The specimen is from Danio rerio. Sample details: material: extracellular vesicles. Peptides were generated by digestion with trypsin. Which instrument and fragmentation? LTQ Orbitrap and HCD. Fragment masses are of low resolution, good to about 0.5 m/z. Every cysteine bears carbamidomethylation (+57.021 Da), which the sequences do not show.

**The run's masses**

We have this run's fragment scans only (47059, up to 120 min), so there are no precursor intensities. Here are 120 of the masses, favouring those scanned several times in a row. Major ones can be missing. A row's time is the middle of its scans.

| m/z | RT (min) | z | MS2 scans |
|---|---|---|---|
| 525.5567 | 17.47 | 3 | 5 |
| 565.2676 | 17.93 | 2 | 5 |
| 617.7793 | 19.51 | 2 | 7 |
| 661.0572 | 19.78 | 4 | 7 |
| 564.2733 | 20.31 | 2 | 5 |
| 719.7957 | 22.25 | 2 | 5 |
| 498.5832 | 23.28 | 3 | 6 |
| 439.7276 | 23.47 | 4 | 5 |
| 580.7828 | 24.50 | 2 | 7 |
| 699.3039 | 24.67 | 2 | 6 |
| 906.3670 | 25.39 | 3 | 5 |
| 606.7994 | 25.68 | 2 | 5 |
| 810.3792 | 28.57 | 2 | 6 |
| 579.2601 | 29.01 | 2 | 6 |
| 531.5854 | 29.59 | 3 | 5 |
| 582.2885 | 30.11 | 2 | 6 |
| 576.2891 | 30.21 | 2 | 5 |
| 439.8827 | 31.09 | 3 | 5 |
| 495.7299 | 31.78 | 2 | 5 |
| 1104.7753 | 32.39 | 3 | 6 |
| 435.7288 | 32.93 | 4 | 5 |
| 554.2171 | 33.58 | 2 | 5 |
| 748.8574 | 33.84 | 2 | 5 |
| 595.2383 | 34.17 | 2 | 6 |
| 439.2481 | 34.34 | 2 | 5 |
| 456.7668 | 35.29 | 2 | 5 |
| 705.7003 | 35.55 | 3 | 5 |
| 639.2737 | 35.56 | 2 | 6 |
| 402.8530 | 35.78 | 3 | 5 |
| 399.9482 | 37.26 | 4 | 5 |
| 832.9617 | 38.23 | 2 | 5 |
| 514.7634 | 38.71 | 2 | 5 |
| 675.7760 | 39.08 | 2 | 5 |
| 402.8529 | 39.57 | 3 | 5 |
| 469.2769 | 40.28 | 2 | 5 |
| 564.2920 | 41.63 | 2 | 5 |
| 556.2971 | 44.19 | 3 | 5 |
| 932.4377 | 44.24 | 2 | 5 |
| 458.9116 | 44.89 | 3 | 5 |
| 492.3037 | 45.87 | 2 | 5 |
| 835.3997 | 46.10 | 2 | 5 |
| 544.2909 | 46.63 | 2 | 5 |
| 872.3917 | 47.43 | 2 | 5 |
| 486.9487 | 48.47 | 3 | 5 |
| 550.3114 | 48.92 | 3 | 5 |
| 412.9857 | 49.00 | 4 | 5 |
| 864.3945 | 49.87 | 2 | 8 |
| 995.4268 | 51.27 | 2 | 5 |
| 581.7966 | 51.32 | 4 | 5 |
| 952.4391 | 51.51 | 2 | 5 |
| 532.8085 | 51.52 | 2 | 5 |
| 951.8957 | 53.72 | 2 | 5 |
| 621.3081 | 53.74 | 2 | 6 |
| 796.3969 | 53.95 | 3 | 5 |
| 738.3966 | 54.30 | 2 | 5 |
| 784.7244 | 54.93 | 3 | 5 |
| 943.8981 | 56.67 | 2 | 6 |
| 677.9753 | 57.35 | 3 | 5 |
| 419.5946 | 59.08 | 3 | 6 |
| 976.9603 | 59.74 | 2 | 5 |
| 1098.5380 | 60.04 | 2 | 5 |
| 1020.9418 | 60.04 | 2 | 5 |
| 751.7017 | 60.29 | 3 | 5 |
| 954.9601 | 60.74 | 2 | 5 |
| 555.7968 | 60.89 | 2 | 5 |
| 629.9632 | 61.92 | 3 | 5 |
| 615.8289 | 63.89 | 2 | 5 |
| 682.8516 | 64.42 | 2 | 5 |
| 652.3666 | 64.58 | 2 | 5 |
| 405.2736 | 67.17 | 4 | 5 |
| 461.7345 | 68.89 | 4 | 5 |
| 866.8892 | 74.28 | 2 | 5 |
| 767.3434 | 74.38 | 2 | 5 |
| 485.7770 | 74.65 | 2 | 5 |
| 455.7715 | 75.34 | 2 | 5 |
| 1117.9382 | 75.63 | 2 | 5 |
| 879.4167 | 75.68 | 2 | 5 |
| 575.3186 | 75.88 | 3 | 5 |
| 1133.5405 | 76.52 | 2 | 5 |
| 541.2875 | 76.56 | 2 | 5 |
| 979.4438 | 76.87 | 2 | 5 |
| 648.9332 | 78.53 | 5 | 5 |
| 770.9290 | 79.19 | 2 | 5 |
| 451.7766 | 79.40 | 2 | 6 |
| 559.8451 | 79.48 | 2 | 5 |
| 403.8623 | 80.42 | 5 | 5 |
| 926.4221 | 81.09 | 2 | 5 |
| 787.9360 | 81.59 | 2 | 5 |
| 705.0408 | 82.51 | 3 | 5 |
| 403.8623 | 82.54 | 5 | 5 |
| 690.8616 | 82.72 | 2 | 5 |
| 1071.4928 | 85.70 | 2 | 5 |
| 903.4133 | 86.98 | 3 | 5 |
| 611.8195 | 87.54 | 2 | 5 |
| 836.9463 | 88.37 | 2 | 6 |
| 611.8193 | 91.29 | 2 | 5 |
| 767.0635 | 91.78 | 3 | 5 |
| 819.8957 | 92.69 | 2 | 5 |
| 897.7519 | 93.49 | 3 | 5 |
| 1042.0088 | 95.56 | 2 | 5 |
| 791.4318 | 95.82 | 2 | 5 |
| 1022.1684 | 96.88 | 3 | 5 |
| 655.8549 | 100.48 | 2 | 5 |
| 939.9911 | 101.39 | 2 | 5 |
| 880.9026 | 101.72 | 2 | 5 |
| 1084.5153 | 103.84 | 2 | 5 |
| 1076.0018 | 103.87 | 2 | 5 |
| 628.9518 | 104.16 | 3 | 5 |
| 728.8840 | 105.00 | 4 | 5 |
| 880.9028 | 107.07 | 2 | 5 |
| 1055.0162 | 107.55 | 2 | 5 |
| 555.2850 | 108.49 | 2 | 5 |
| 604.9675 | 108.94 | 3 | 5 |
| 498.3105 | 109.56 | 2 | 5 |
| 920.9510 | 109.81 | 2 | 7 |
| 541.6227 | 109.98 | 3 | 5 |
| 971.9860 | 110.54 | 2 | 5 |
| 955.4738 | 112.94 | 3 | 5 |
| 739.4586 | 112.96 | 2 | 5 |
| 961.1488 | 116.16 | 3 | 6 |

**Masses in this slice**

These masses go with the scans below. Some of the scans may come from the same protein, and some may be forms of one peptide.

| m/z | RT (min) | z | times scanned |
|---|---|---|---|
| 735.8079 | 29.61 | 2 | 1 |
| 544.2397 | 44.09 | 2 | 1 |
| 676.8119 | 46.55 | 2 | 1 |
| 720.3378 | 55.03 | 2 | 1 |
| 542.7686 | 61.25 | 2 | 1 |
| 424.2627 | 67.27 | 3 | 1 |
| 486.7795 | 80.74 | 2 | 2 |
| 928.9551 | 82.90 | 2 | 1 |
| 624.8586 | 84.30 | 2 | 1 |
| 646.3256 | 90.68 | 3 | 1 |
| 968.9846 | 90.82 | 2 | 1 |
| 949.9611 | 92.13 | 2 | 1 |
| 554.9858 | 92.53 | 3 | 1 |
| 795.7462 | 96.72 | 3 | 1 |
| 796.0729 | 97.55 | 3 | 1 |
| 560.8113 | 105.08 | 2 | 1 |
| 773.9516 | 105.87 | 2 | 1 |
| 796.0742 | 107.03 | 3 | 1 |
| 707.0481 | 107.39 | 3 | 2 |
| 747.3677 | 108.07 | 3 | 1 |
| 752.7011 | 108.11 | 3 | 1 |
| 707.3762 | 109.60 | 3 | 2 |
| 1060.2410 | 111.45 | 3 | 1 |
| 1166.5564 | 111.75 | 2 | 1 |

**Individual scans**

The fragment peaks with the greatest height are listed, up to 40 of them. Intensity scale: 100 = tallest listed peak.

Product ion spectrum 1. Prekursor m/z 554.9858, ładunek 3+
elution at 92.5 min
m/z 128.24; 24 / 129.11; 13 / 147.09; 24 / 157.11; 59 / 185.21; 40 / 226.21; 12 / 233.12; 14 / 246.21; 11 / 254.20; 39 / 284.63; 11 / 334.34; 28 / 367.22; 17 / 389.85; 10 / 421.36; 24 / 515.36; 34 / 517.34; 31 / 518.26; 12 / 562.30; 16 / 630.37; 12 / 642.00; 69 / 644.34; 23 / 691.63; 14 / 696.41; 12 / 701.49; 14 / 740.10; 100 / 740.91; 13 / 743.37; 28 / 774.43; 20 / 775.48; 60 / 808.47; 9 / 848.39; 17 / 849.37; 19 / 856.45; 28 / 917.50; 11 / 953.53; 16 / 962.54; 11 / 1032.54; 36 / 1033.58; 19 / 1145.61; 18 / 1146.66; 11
Fragment assignments:
y1 +K 147.09
y2 +V 246.21
y5 +SAL 517.34
y6 +I 630.37
y7 +A 701.49
y9 +SE 917.50
y10 +D 1032.54
y11 +I 1145.61
y12^2 +H 642.00
y13^2 +V 691.63
y14^2 +P 740.10
y15^2 +A 775.48
b2 +IA 185.21
b9 962.54
a2 157.11
a3 254.20
Call: IAPVHIDSEAISALVK - 99%
Protein: Sister chromatid cohesion protein PDS5 homolog A (pds5a, A1L1F4)

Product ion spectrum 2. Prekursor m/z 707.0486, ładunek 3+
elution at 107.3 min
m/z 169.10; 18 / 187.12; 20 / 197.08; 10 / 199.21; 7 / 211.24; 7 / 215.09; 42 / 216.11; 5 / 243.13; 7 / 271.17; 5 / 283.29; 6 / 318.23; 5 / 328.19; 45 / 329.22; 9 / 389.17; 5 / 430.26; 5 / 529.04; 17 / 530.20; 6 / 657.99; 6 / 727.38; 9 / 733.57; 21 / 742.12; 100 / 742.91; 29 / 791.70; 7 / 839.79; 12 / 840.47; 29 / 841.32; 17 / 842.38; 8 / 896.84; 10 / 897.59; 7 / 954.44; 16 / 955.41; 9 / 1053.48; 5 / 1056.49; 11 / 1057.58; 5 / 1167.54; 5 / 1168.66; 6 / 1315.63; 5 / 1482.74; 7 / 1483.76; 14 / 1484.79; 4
Fragment assignments:
y3 +GNK 318.23
y4 +A 389.17
y8 727.38
y10 +IN 954.44
y11 +V 1053.48
y12 +N 1167.54
y13^2 +F 657.99
y15 +PA 1482.74
y15^2 742.12
y16^2 +V 791.70
y17^2 +P 839.79
y18^2 +L 896.84
b2 +DV 215.09
b3 +I 328.19
y2-H2O 243.13
y15-NH3^2 733.57
b2-H2O 197.08
a2 187.12
y10 iso1 955.41
Call: DVILPVPAFNVINGGSHAGNK - 99%
Protein: Beta-enolase isoform X1 (eno3, A0AC58IJ50)

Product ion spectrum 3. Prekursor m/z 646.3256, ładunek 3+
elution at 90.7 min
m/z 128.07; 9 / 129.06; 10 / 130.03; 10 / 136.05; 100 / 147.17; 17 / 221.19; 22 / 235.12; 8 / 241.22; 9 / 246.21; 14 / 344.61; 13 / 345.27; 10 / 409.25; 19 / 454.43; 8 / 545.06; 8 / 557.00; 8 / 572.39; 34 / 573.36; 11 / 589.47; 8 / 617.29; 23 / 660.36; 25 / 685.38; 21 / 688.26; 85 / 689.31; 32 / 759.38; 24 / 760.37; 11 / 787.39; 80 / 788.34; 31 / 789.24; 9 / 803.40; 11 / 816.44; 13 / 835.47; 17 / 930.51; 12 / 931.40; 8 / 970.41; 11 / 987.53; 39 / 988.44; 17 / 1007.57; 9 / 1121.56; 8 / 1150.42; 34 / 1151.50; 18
Fragment assignments:
y1 +K 147.17
y2 +V 246.21
y3 +Y 409.25
y4 +Y 572.39
y5 +L 685.38
y6 +M 816.44
y7 +N 930.51
y8 +G 987.53
y9 +Y 1150.42
b4 454.43
b5 +Y 617.29
b6 +A 688.26
b6^2 344.61
b7 +V 787.39
b9 +YG 1007.57
b10 +N 1121.56
y1-H2O 129.06
y1-NH3 130.03
a6 660.36
a7 759.38
immonium Y 136.05
y4 iso1 573.36
b6 iso1 689.31
b7 iso1 788.34
y7 iso1 931.40
y8 iso1 988.44
y9 iso1 1151.50
Call: ERPAYAVYGNMLYYVK - 98%
Protein: Coatomer subunit alpha (copa, Q6DRK5)

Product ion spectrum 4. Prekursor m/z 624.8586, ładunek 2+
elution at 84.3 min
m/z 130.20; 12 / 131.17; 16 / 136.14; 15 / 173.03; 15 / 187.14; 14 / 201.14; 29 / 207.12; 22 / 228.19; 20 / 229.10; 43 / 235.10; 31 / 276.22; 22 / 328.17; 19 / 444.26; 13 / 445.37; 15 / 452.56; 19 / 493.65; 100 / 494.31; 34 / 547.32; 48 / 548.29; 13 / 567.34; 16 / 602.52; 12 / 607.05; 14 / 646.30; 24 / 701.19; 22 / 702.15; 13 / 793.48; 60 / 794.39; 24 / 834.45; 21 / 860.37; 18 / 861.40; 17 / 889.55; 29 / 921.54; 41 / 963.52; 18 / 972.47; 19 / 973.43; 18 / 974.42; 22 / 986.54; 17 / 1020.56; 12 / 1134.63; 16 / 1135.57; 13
Fragment assignments:
y4 547.32
y5 +V 646.30
y6 +F 793.48
y7 +Q 921.54
y8 +V 1020.56
y9^2 +I 567.34
b2 +DI 229.10
b3 +V 328.17
a2 201.14
y4 iso1 548.29
y6 iso1 794.39
Call: DIVQFVPFRK - 99%
Protein: Copine-3 (cpne3, F1Q9D2)

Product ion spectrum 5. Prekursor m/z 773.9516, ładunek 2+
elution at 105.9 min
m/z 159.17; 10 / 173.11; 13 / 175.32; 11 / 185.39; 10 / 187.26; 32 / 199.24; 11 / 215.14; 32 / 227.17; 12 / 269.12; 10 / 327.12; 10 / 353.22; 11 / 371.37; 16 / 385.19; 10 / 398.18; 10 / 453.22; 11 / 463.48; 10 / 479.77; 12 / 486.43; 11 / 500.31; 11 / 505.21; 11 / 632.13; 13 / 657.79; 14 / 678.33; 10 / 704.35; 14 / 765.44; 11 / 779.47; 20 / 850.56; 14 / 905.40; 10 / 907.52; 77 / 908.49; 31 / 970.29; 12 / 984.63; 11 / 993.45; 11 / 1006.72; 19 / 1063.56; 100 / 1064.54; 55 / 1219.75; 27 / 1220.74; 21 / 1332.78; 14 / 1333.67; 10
Fragment assignments:
y1 +R 175.32
y7 779.47
y8 +A 850.56
y9 +G 907.52
y10 +V 1006.72
y11 +G 1063.56
y13 +GV 1219.75
y14 +I 1332.78
b2 +TI 215.14
b4 +IG 385.19
y6-H2O 704.35
a2 187.26
y9 iso1 908.49
y11 iso1 1064.54
y13 iso1 1220.74
y14 iso1 1333.67
Call: TIIGVGVGAGAYILSR - 99%
Protein: Protein NDRG2 (ndrg2, Q5PR98)

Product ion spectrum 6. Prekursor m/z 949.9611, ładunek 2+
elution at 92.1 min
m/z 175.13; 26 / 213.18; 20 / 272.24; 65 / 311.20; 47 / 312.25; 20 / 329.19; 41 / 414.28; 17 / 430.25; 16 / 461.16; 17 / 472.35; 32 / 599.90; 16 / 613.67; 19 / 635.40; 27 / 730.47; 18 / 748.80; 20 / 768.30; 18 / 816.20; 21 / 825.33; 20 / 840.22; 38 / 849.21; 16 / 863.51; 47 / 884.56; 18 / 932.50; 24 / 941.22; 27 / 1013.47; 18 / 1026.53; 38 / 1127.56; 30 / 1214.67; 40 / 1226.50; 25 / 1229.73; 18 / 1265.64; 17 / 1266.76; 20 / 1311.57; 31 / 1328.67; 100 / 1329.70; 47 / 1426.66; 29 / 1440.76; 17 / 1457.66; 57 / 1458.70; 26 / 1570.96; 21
Fragment assignments:
y1 +R 175.13
y2 +P 272.24
y4 +SI 472.35
y5 +Y 635.40
y7 +DL 863.51
y8 +Y 1026.53
y9 +T 1127.56
y10 +S 1214.67
y11 +N 1328.67
y12 +E 1457.66
y13 +L 1570.96
b3 +[+42.0106]-ATN 329.19
y6-H2O 730.47
y12-NH3 1440.76
y15-H2O^2 884.56
b3-H2O 311.20
a4 414.28
parent-H2O^2 941.22
y11 iso1 1329.70
y12 iso1 1458.70
Call: [+42.0106]-ATNLENSTYDLYSIPR - 60%
Protein: Coatomer subunit alpha (copa, Q6DRK5), if the peptide is right

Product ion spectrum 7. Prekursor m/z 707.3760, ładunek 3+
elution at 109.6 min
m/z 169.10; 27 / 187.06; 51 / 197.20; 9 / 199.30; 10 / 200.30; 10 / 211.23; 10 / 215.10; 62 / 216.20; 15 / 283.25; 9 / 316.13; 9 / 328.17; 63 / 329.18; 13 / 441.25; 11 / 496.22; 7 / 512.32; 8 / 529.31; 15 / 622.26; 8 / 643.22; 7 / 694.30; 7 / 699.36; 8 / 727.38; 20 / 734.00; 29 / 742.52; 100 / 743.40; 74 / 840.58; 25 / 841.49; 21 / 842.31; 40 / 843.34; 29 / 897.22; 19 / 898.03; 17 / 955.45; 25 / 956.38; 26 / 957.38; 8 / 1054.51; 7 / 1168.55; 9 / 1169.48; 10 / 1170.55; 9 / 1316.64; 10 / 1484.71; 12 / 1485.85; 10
Relative to scan 2, this peptide measures about 0.98 Da heavier. The peaks in common include that scan's b2, b3, y8, y15^2 and y18^2.
Fragment assignments:
y8 727.38
y9 +N[+0.9840] 842.31
y10 +I 955.45
y11 +V 1054.51
y12 +N 1168.55
y14^2 +AF 694.30
y15^2 +P 742.52
y17^2 +PV 840.58
y18^2 +L 897.22
b2 +DV 215.10
b3 +I 328.17
b4 +L 441.25
a2 187.06
Call: DVILPVPAFNVIN[+0.9840]GGSHAGNK - 95%
Protein: Beta-enolase isoform X1 (eno3, A0AC58IJ50)

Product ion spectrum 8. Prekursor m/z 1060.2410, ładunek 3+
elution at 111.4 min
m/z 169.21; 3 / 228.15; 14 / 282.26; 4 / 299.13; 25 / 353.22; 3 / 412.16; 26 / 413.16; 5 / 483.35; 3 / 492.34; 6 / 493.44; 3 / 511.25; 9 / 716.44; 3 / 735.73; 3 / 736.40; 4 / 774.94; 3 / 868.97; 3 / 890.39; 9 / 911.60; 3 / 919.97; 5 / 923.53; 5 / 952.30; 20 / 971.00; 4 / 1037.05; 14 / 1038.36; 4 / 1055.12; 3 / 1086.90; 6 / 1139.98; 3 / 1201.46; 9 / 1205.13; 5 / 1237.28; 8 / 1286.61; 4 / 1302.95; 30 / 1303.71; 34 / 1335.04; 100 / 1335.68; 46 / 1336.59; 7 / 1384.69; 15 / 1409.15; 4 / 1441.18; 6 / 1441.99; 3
Fragment assignments:
y4 492.34
y19^2 952.30
y21^2 +AV 1037.05
y22^2 +V 1086.90
y24^2 +TQ 1201.46
y27^2 +PVA 1335.04
y27^3 890.39
y28^2 +V 1384.69
b2 +NL 228.15
b3 +A 299.13
b4 +L 412.16
b5 +V 511.25
a5 483.35
b28-H2O^2 or b28-NH3^2 1335.68
b4 iso1 413.16
y4 iso1 493.44
Call: NLALVPVATQVAVPSSVGGMVRPVTGADM[+15.9949]GIR - 85%
Protein: Sdcbp protein (sdcbp2, Q803J6)

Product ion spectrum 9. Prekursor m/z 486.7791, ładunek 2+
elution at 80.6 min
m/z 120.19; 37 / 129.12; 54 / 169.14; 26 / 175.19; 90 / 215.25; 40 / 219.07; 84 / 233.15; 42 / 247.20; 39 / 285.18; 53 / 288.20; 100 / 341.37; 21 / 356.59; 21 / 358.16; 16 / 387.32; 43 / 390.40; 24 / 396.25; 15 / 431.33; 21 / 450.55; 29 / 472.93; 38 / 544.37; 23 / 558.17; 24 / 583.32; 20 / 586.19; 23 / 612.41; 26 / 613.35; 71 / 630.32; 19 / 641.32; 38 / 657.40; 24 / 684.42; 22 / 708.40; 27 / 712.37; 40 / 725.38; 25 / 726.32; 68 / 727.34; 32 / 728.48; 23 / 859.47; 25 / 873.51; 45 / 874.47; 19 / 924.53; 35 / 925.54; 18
Fragment assignments: none
Call: no confident match

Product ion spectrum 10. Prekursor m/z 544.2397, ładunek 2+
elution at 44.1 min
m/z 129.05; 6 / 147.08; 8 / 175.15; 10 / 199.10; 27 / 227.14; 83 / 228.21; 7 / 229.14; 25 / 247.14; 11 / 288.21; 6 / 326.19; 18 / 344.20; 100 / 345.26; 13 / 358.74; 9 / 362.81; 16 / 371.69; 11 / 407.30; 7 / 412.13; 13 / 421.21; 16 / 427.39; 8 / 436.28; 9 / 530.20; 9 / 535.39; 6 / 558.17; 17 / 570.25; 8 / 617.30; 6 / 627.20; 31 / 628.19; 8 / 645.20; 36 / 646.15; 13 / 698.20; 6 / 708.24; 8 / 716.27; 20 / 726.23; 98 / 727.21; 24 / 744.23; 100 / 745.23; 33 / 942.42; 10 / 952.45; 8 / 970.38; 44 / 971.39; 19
Fragment assignments:
y2 +EV 247.14
y3 +P 344.20
y5 +SV 530.20
b2 +SS 175.15
b4 +MD 421.21
b5 +H 558.17
b6 +S 645.20
b7 +V 744.23
b9 +PE 970.38
y2-H2O 229.14
y3-H2O 326.19
b3-H2O 288.21
b6-H2O 627.20
b7-H2O 726.23
b9-H2O 952.45
a2 147.08
a6 617.30
a7 716.27
a9 942.42
parent-H2O^2 535.39
b6-H2O iso1 628.19
b6 iso1 646.15
b7-H2O iso1 727.21
b7 iso1 745.23
b9 iso1 971.39
Call: SSMDHSVPEV - 99%
Protein: Sdcbp protein (sdcbp2, Q803J6)

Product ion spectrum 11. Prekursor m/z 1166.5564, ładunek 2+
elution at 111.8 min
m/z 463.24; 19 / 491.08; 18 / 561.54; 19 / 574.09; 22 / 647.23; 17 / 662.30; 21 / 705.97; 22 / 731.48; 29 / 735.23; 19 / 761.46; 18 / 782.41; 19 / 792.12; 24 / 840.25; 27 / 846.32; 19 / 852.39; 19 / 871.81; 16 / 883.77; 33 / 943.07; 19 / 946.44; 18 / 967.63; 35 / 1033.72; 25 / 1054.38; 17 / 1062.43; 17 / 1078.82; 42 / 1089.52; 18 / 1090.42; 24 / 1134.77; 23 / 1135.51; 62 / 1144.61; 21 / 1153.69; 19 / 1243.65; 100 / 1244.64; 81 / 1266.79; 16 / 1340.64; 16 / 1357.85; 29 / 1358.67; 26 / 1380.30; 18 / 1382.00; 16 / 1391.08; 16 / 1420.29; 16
Fragment assignments:
y5 662.30
y6 +V 761.46
y8 +NA 946.44
y10^2 +AE 574.09
y11 +P 1243.65
y12 +N 1357.85
b4 491.08
b9 1089.52
y12-NH3 1340.64
a4 463.24
y11 iso1 1244.64
y12 iso1 1358.67
Call: FPVFSM[+15.9949]SYNPAENAVLLCTR - 90%
Protein: Coatomer subunit alpha (copa, Q6DRK5)

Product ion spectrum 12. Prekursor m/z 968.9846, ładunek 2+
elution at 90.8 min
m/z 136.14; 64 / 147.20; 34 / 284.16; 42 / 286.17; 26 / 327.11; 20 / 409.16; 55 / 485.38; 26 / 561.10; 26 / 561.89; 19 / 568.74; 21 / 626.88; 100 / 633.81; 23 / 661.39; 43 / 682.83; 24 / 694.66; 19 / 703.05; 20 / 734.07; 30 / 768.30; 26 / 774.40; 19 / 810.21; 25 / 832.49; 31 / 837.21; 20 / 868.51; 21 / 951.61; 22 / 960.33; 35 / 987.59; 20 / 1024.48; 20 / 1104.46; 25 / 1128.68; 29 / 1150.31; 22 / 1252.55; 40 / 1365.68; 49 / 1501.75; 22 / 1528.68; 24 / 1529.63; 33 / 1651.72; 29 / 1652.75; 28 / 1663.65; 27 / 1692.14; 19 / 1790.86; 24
Same neutral mass as scan 3, in a different charge state and at about the same time. Recurring here: that scan's y1, y3 and y8.
Fragment assignments:
y1 +K 147.20
y3 +YV 409.16
y8 987.59
y14 1651.72
b2 +ER 286.17
b11 1252.55
b11^2 626.88
b12 +L 1365.68
b13 +Y 1528.68
b15 +YV 1790.86
b10-NH3 1104.46
parent-H2O^2 960.33
immonium Y 136.14
y14 iso1 1652.75
Call: ERPAYAVYGNMLYYVK - 99%
Protein: Coatomer subunit alpha (copa, Q6DRK5)

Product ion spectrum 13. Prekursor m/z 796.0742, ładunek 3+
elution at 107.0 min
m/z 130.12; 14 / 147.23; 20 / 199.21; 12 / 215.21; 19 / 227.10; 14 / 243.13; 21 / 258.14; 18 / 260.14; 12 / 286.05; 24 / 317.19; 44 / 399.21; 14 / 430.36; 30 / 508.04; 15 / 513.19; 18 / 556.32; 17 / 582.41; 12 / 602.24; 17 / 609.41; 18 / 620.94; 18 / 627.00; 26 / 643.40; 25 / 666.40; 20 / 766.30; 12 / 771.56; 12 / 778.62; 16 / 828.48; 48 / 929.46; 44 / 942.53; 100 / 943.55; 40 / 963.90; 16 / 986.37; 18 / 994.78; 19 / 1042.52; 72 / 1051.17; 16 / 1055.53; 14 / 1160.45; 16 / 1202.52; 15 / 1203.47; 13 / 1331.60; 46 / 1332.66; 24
Fragment assignments:
y1 +K 147.23
y2 +L 260.14
y3 +G 317.19
y4 +I 430.36
y6 +NV 643.40
y7 +Q 771.56
y8 +G 828.48
y9 +N 942.53
y17^2 994.78
y18^2 +L 1051.17
b3 +N[+0.9840]GL 286.05
b4 +L 399.21
b7 +TEH 766.30
b9 +YI 1042.52
b10 +C 1202.52
b10^2 602.24
b11 +E 1331.60
b11^2 666.40
y1-NH3 130.12
y2-NH3 243.13
a3 258.14
b8 or b16^2 929.46
y9 iso1 943.55
b10 iso1 1203.47
b11 iso1 1332.66
Call: N[+0.9840]GLLTEHYICEINGQNVIGLK - 98%
Protein: Sdcbp protein (sdcbp2, Q803J6)

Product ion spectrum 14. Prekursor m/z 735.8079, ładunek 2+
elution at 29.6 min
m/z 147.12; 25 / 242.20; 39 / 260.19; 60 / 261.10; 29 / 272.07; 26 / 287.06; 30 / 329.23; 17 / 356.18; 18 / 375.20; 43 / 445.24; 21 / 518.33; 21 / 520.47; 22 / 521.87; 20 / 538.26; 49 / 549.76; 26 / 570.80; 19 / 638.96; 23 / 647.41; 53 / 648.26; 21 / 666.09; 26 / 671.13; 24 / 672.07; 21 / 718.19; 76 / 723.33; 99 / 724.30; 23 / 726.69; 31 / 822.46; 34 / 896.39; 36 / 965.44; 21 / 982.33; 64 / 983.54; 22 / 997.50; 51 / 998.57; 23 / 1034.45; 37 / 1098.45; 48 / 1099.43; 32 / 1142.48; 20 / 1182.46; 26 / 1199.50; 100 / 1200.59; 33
Fragment assignments:
y1 +K 147.12
y2 +N 261.10
y3 +N 375.20
y4 +Y 538.26
y6 +GQ 723.33
y7 +V 822.46
y8 +C 982.33
y9 +C 1142.48
y10 +G 1199.50
b3 +DGV 272.07
b4 +G 329.23
y8-NH3 965.44
y10-NH3 or a11 1182.46
parent-H2O^2 726.69
y6 iso1 724.30
y10 iso1 1200.59
Call: DGVGCCVGQYNNK - 99%
Protein: cAMP-dependent protein kinase type II-alpha regulatory subunit (prkar2aa, A9C3T0)

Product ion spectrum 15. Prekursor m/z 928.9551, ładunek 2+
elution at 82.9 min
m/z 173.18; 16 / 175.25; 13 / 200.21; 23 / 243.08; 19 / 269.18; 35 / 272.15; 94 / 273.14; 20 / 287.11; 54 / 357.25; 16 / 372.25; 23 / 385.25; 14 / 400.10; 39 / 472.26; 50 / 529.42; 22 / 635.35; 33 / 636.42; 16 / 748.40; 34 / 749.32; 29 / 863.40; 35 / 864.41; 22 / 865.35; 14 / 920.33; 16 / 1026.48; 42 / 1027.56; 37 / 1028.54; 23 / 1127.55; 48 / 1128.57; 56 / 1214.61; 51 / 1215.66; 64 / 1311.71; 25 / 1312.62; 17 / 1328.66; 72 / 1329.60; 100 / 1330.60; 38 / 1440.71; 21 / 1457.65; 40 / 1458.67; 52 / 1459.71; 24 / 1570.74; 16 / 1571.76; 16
Fragment assignments:
y1 +R 175.25
y2 +P 272.15
y3 +I 385.25
y4 +S 472.26
y5 +Y 635.35
y6 +L 748.40
y7 +D 863.40
y8 +Y 1026.48
y9 +T 1127.55
y10 +S 1214.61
y11 +N 1328.66
y12 +E 1457.65
y13 +L 1570.74
b2 +AT 173.18
b3 +N 287.11
b4 +L 400.10
b5 +E 529.42
y12-NH3 1440.71
b3-H2O 269.18
a4 372.25
y5 iso1 636.42
y7 iso1 864.41
y13 iso1 1571.76
Call: ATNLENSTYDLYSIPR - 99%
Protein: Coatomer subunit alpha (copa, Q6DRK5)

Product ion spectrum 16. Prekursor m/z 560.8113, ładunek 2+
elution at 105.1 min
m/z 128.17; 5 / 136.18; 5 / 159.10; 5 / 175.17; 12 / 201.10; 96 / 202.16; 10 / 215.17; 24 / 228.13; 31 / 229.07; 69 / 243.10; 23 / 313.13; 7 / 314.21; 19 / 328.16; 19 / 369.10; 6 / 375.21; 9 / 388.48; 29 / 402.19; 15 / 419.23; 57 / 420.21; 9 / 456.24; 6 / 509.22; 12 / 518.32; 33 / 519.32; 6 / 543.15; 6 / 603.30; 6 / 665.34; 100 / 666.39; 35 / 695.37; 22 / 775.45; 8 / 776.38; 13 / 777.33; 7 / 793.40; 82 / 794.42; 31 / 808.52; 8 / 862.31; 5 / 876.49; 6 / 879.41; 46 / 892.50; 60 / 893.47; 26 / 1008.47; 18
Against scan 4, the neutral mass is about 128.09 Da lighter. Recurring here: scan 4's b2 and b3. Shifted by that mass: that scan's y4 to 419.23 (y3 here), y5 to 518.32 (y4 here), y6 to 665.34 (y5 here), y7 to 793.40 (y6 here), y8 to 892.50 (y7 here).
Fragment assignments:
y1 +R 175.17
y3 +PF 419.23
y4 +V 518.32
y5 +F 665.34
y6 +Q 793.40
y7 +V 892.50
b2 +DI 229.07
b3 +V 328.16
b4 +Q 456.24
b5 +F 603.30
y3-NH3 402.19
y6-H2O 775.45
y6-NH3 776.38
a2 201.10
y3 iso1 420.21
y4 iso1 519.32
y5 iso1 666.39
y6-NH3 iso1 777.33
y6 iso1 794.42
y7 iso1 893.47
Call: DIVQFVPFR - 99%
Protein: Copine-3 (cpne3, F1Q9D2)

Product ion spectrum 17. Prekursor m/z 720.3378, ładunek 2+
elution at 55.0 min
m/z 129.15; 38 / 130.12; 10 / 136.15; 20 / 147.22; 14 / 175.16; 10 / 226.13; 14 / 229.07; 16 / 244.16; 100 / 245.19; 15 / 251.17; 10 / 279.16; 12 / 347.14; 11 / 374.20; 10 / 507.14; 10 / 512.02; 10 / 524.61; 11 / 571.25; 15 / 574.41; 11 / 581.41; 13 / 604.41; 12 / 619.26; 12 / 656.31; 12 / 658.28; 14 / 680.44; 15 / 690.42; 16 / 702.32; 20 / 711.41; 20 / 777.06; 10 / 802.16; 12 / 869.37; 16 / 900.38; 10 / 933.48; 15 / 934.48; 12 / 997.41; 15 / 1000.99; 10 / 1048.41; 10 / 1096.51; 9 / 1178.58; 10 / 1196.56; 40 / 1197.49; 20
Fragment assignments:
y1 +K 147.22
y2 +P 244.16
y5 +PDD 571.25
y6 +S 658.28
y8 +FK 933.48
y9 +D 1048.41
y10^2 +L 581.41
b2 +YD 279.16
b4 +LD 507.14
b7 +FKS 869.37
b10 +PDD 1196.56
y1-H2O 129.15
y2-H2O 226.13
b3-H2O 374.20
b10-H2O 1178.58
a2 251.17
parent-H2O^2 711.41
b10 iso1 1197.49
Call: YDLDFKSPDDPK - 99%
Protein: Beta-enolase isoform X1 (eno3, A0AC58IJ50)

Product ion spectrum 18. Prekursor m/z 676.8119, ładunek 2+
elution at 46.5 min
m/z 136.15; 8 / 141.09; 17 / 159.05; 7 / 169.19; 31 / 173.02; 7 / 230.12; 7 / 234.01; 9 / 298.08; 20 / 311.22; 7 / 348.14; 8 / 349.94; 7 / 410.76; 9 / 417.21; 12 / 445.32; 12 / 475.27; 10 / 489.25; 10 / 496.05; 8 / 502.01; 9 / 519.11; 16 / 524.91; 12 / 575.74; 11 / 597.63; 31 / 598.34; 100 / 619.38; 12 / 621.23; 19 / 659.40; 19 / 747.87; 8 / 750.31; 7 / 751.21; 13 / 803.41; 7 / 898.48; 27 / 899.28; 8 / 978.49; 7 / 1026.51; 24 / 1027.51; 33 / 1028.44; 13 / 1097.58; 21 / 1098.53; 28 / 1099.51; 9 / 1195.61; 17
Fragment assignments:
y2 +SK 234.01
y3 +N 348.14
y5 +CI 621.23
y6 +E 750.31
y8 +EF 1026.51
y9 +A 1097.58
y10^2 +P 597.63
b2 +SA 159.05
b2-H2O 141.09
Call: SAPAEFECINSK - 99%
Protein: Copine-3 (cpne3, F1Q9D2)

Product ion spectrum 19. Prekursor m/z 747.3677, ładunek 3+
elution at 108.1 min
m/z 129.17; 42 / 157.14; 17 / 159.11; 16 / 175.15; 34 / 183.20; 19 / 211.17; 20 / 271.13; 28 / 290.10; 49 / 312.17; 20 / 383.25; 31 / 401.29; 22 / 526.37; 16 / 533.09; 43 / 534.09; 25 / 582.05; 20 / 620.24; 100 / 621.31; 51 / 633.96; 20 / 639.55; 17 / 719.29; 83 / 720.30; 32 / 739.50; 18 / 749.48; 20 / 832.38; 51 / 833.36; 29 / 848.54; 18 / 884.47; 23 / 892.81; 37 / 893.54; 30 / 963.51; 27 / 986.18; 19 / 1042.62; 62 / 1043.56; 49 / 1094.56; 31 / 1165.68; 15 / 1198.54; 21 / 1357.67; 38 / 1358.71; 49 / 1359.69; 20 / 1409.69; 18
Fragment assignments:
y1 +R 175.15
y2 +D 290.10
y5 +GAD 533.09
y6 +S 620.24
y7 +V 719.29
y8 +I 832.38
y13 1357.67
y17^2 892.81
b3 +GVN 271.13
b11 1198.54
b9-NH3 963.51
b12-H2O^2 639.55
a2 129.17
b2 or y1-H2O 157.14
y19^2 or y10 1042.62
immonium W 159.11
y6 iso1 621.31
y7 iso1 720.30
y8 iso1 833.36
Call: GVNWAAFHPSMPLIVSGADDR - 99%
Protein: Coatomer subunit alpha (copa, Q6DRK5)

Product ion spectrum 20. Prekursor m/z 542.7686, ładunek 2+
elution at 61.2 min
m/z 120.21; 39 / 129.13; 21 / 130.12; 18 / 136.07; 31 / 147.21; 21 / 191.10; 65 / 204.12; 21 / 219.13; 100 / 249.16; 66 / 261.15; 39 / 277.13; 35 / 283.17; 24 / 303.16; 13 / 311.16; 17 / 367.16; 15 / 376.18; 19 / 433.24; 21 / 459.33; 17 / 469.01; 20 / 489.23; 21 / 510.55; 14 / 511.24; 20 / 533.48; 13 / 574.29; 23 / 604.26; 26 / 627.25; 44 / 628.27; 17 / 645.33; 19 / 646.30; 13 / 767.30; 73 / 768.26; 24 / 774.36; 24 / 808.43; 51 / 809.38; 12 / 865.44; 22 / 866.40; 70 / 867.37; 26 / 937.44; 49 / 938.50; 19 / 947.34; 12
Fragment assignments:
y1 +K 147.21
y2 +N 261.15
y3 +D 376.18
y4 +I 489.23
y5 +D 604.26
y6 +Y 767.30
y7 +V 866.40
y8 +A 937.44
b2 +FA 219.13
y1-H2O 129.13
a2 191.10
immonium Y 136.07
y6 iso1 768.26
y7 iso1 867.37
y8 iso1 938.50
Call: FAVYDIDNK - 99%
Protein: Copine-3 (cpne3, F1Q9D2)

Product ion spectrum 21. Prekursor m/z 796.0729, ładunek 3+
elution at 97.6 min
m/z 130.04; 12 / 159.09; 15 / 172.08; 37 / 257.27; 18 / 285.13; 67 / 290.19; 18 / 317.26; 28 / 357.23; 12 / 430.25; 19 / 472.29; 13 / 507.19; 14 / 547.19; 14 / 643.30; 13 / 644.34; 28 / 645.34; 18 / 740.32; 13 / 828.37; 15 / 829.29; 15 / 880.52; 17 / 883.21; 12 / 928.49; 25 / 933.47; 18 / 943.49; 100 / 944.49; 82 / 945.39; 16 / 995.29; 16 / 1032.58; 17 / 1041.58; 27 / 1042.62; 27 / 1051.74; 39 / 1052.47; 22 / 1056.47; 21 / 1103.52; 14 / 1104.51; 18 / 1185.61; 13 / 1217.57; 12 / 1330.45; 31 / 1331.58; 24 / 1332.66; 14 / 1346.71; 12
Same precursor as scan 13, but 9 min earlier. A modification may sit on another residue here, which would move the fragments between the two sites. Shared peaks include that scan's y3, y4, y6 and y8.
Fragment assignments:
y3 +GLK 317.26
y3^2 159.09
y4 +I 430.25
y6 +NV 643.30
y8 +GQ 828.37
y9 +N[+0.9840] 943.49
y9^2 472.29
y10 +I 1056.47
y11 +E 1185.61
y17^2 995.29
y18^2 +L 1051.74
b2 +NG 172.08
b3 +L 285.13
b8 928.49
b9 +I 1041.58
b11 +CE 1330.45
y1-NH3 130.04
a3 257.27
b11 iso1 1331.58
Call: NGLLTEHYICEIN[+0.9840]GQNVIGLK - 75%; NGLLTEHYICEINGQN[+0.9840]VIGLK - 15%; NGLLTEHYICEINGQ[+0.9840]NVIGLK - 5%
The site of the modification is ambiguous.
Protein: Sdcbp protein (sdcbp2, Q803J6)

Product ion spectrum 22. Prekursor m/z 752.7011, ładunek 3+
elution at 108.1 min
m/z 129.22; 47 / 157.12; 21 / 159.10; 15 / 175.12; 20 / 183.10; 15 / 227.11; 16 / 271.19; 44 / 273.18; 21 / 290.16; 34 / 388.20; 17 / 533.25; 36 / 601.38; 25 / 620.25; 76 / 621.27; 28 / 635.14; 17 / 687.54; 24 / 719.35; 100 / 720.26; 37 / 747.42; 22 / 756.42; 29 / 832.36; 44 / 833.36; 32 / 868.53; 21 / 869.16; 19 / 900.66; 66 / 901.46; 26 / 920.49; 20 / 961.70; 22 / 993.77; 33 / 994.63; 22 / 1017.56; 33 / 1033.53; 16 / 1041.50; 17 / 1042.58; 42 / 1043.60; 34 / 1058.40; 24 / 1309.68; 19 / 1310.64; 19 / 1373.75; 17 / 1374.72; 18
Relative to scan 19, the neutral mass is about 16.00 Da heavier. The peaks in common include that scan's b3, y1, y2, y5, y6, y7 and y8. Shifted by that mass, divided by the ion's charge: scan 19's y13 to 1373.75, y17^2 to 900.66.
Fragment assignments:
y1 +R 175.12
y2 +D 290.16
y5 +GAD 533.25
y6 +S 620.25
y7 +V 719.35
y8 +I 832.36
y10 +PL 1042.58
y13 +PSM[+15.9949] 1373.75
y13^2 687.54
y17^2 900.66
y18^2 +W 993.77
b2 +GV 157.12
b3 +N 271.19
y2-NH3 273.18
y3-NH3 388.20
a2 129.22
b20^2 or y19-H2O^2 1041.50
immonium W 159.10
y6 iso1 621.27
y7 iso1 720.26
y10 iso1 1043.60
y13 iso1 1374.72
Call: GVNWAAFHPSM[+15.9949]PLIVSGADDR - 99%
Protein: Coatomer subunit alpha (copa, Q6DRK5)

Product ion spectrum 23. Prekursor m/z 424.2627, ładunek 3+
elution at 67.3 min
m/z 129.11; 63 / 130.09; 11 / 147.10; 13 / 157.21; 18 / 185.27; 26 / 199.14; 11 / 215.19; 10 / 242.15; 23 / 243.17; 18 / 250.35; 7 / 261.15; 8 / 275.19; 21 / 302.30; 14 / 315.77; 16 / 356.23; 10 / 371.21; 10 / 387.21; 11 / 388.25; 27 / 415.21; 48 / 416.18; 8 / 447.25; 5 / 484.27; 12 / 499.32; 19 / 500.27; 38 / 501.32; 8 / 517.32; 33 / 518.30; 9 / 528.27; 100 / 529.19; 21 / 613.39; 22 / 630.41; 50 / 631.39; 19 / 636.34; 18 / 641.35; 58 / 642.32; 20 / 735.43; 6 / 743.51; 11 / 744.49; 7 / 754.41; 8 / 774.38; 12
Fragment assignments:
y1 +K 147.10
y2 +K 275.19
y5 +NAG 517.32
y6 +I 630.41
y6^2 315.77
y7 +I 743.51
b2 +DV 215.19
b5 +IVT 528.27
b6 +I 641.35
b7 +I 754.41
y1-H2O 129.11
y5-NH3 or a5 500.27
y6-NH3 or a6 613.39
y5 iso1 518.30
b5 iso1 529.19
y6 iso1 631.39
b6 iso1 642.32
y7 iso1 744.49
Call: DVIVTIINAGKK - 99%
Protein: Sister chromatid cohesion protein PDS5 homolog A (pds5a, A1L1F4)

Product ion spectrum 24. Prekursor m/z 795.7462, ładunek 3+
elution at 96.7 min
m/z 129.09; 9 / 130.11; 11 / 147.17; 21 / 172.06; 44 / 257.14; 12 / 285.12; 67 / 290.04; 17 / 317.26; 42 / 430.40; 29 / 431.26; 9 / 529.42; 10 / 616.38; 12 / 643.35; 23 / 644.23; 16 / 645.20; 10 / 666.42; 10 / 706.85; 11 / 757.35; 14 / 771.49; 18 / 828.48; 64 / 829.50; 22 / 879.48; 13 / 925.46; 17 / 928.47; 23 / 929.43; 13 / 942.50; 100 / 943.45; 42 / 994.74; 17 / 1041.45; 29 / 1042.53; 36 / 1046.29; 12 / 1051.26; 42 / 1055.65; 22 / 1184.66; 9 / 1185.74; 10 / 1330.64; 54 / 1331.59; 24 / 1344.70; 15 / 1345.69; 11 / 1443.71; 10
Compared with scan 13, the neutral mass is about 0.98 Da lighter. Shared peaks include that scan's y3, y4, y6, y7, y8, y9, y17^2 and y18^2.
Fragment assignments:
y1 +K 147.17
y3 +GL 317.26
y4 +I 430.40
y5 +V 529.42
y6 +N 643.35
y7 +Q 771.49
y8 +G 828.48
y9 +N 942.50
y10 +I 1055.65
y11 +E 1184.66
y12 +C 1344.70
y15^2 +HYI 879.48
y17^2 +TE 994.74
y18^2 +L 1051.26
b2 +NG 172.06
b3 +L 285.12
b8 928.47
b9 +I 1041.45
b11 +CE 1330.64
b12 +I 1443.71
y1-H2O 129.09
y1-NH3 130.11
y9-NH3 925.46
a3 257.14
y18-H2O^2 or y18-NH3^2 1042.53
y4 iso1 431.26
y8 iso1 829.50
b8 iso1 929.43
y9 iso1 943.45
b11 iso1 1331.59
y12 iso1 1345.69
Call: NGLLTEHYICEINGQNVIGLK - 99%
Protein: Sdcbp protein (sdcbp2, Q803J6)

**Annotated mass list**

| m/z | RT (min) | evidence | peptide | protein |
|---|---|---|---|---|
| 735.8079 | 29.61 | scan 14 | DGVGCCVGQYNNK | prkar2aa |
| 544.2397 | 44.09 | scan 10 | SSMDHSVPEV | sdcbp2 |
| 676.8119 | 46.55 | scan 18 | SAPAEFECINSK | cpne3 |
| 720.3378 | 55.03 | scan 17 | YDLDFKSPDDPK | eno3 |
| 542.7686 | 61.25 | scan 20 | FAVYDIDNK | cpne3 |
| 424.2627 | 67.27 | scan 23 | DVIVTIINAGKK | pds5a |
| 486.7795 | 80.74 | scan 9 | unlabelled | - |
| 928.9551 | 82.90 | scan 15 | ATNLENSTYDLYSIPR | copa |
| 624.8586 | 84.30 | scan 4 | DIVQFVPFRK | cpne3 |
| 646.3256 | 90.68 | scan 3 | ERPAYAVYGNMLYYVK | copa |
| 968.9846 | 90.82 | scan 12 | ERPAYAVYGNMLYYVK | copa |
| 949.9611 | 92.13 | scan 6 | [+42.0106]-ATNLENSTYDLYSIPR (uncertain) | copa, if the peptide is right |
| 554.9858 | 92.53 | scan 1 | IAPVHIDSEAISALVK | pds5a |
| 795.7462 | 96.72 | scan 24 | NGLLTEHYICEINGQNVIGLK | sdcbp2 |
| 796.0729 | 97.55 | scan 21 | NGLLTEHYICEIN[+0.9840]GQNVIGLK (site uncertain) | sdcbp2 |
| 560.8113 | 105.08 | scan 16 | DIVQFVPFR | cpne3 |
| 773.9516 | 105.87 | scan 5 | TIIGVGVGAGAYILSR | ndrg2 |
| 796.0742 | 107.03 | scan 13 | N[+0.9840]GLLTEHYICEINGQNVIGLK | sdcbp2 |
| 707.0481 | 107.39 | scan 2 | DVILPVPAFNVINGGSHAGNK | eno3 |
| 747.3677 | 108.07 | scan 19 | GVNWAAFHPSMPLIVSGADDR | copa |
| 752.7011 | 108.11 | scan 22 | GVNWAAFHPSM[+15.9949]PLIVSGADDR | copa |
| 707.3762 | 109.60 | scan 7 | DVILPVPAFNVIN[+0.9840]GGSHAGNK | eno3 |
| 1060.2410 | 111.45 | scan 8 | NLALVPVATQVAVPSSVGGMVRPVTGADM[+15.9949]GIR | sdcbp2 |
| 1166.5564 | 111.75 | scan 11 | FPVFSM[+15.9949]SYNPAENAVLLCTR | copa |

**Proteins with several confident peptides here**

- Scans 1 and 23: 2 peptides of Sister chromatid cohesion protein PDS5 homolog A (pds5a, A1L1F4). These scans cover residues 374-385 and 613-628 of its 1320 residues.
- Scans 2, 7 and 17: 2 peptides of Beta-enolase isoform X1 (eno3, A0AC58IJ50). These scans cover residues 142-162 and 257-268 of its 433 residues.
- Scans 3, 11, 12, 15, 19 and 22: 4 peptides of Coatomer subunit alpha (copa, Q6DRK5). These scans cover residues 207-227, 322-337 and 363-398 of its 1224 residues. Scan 6 may belong here too.
- Scans 4, 16, 18 and 20: 4 peptides of Copine-3 (cpne3, F1Q9D2). These scans cover residues 77-85, 241-252 and 484-493 of its 540 residues.
- Scans 8, 10, 13, 21 and 24: 3 peptides of Sdcbp protein (sdcbp2, Q803J6). These scans cover residues 74-105, 231-251 and 290-299 of its 299 residues.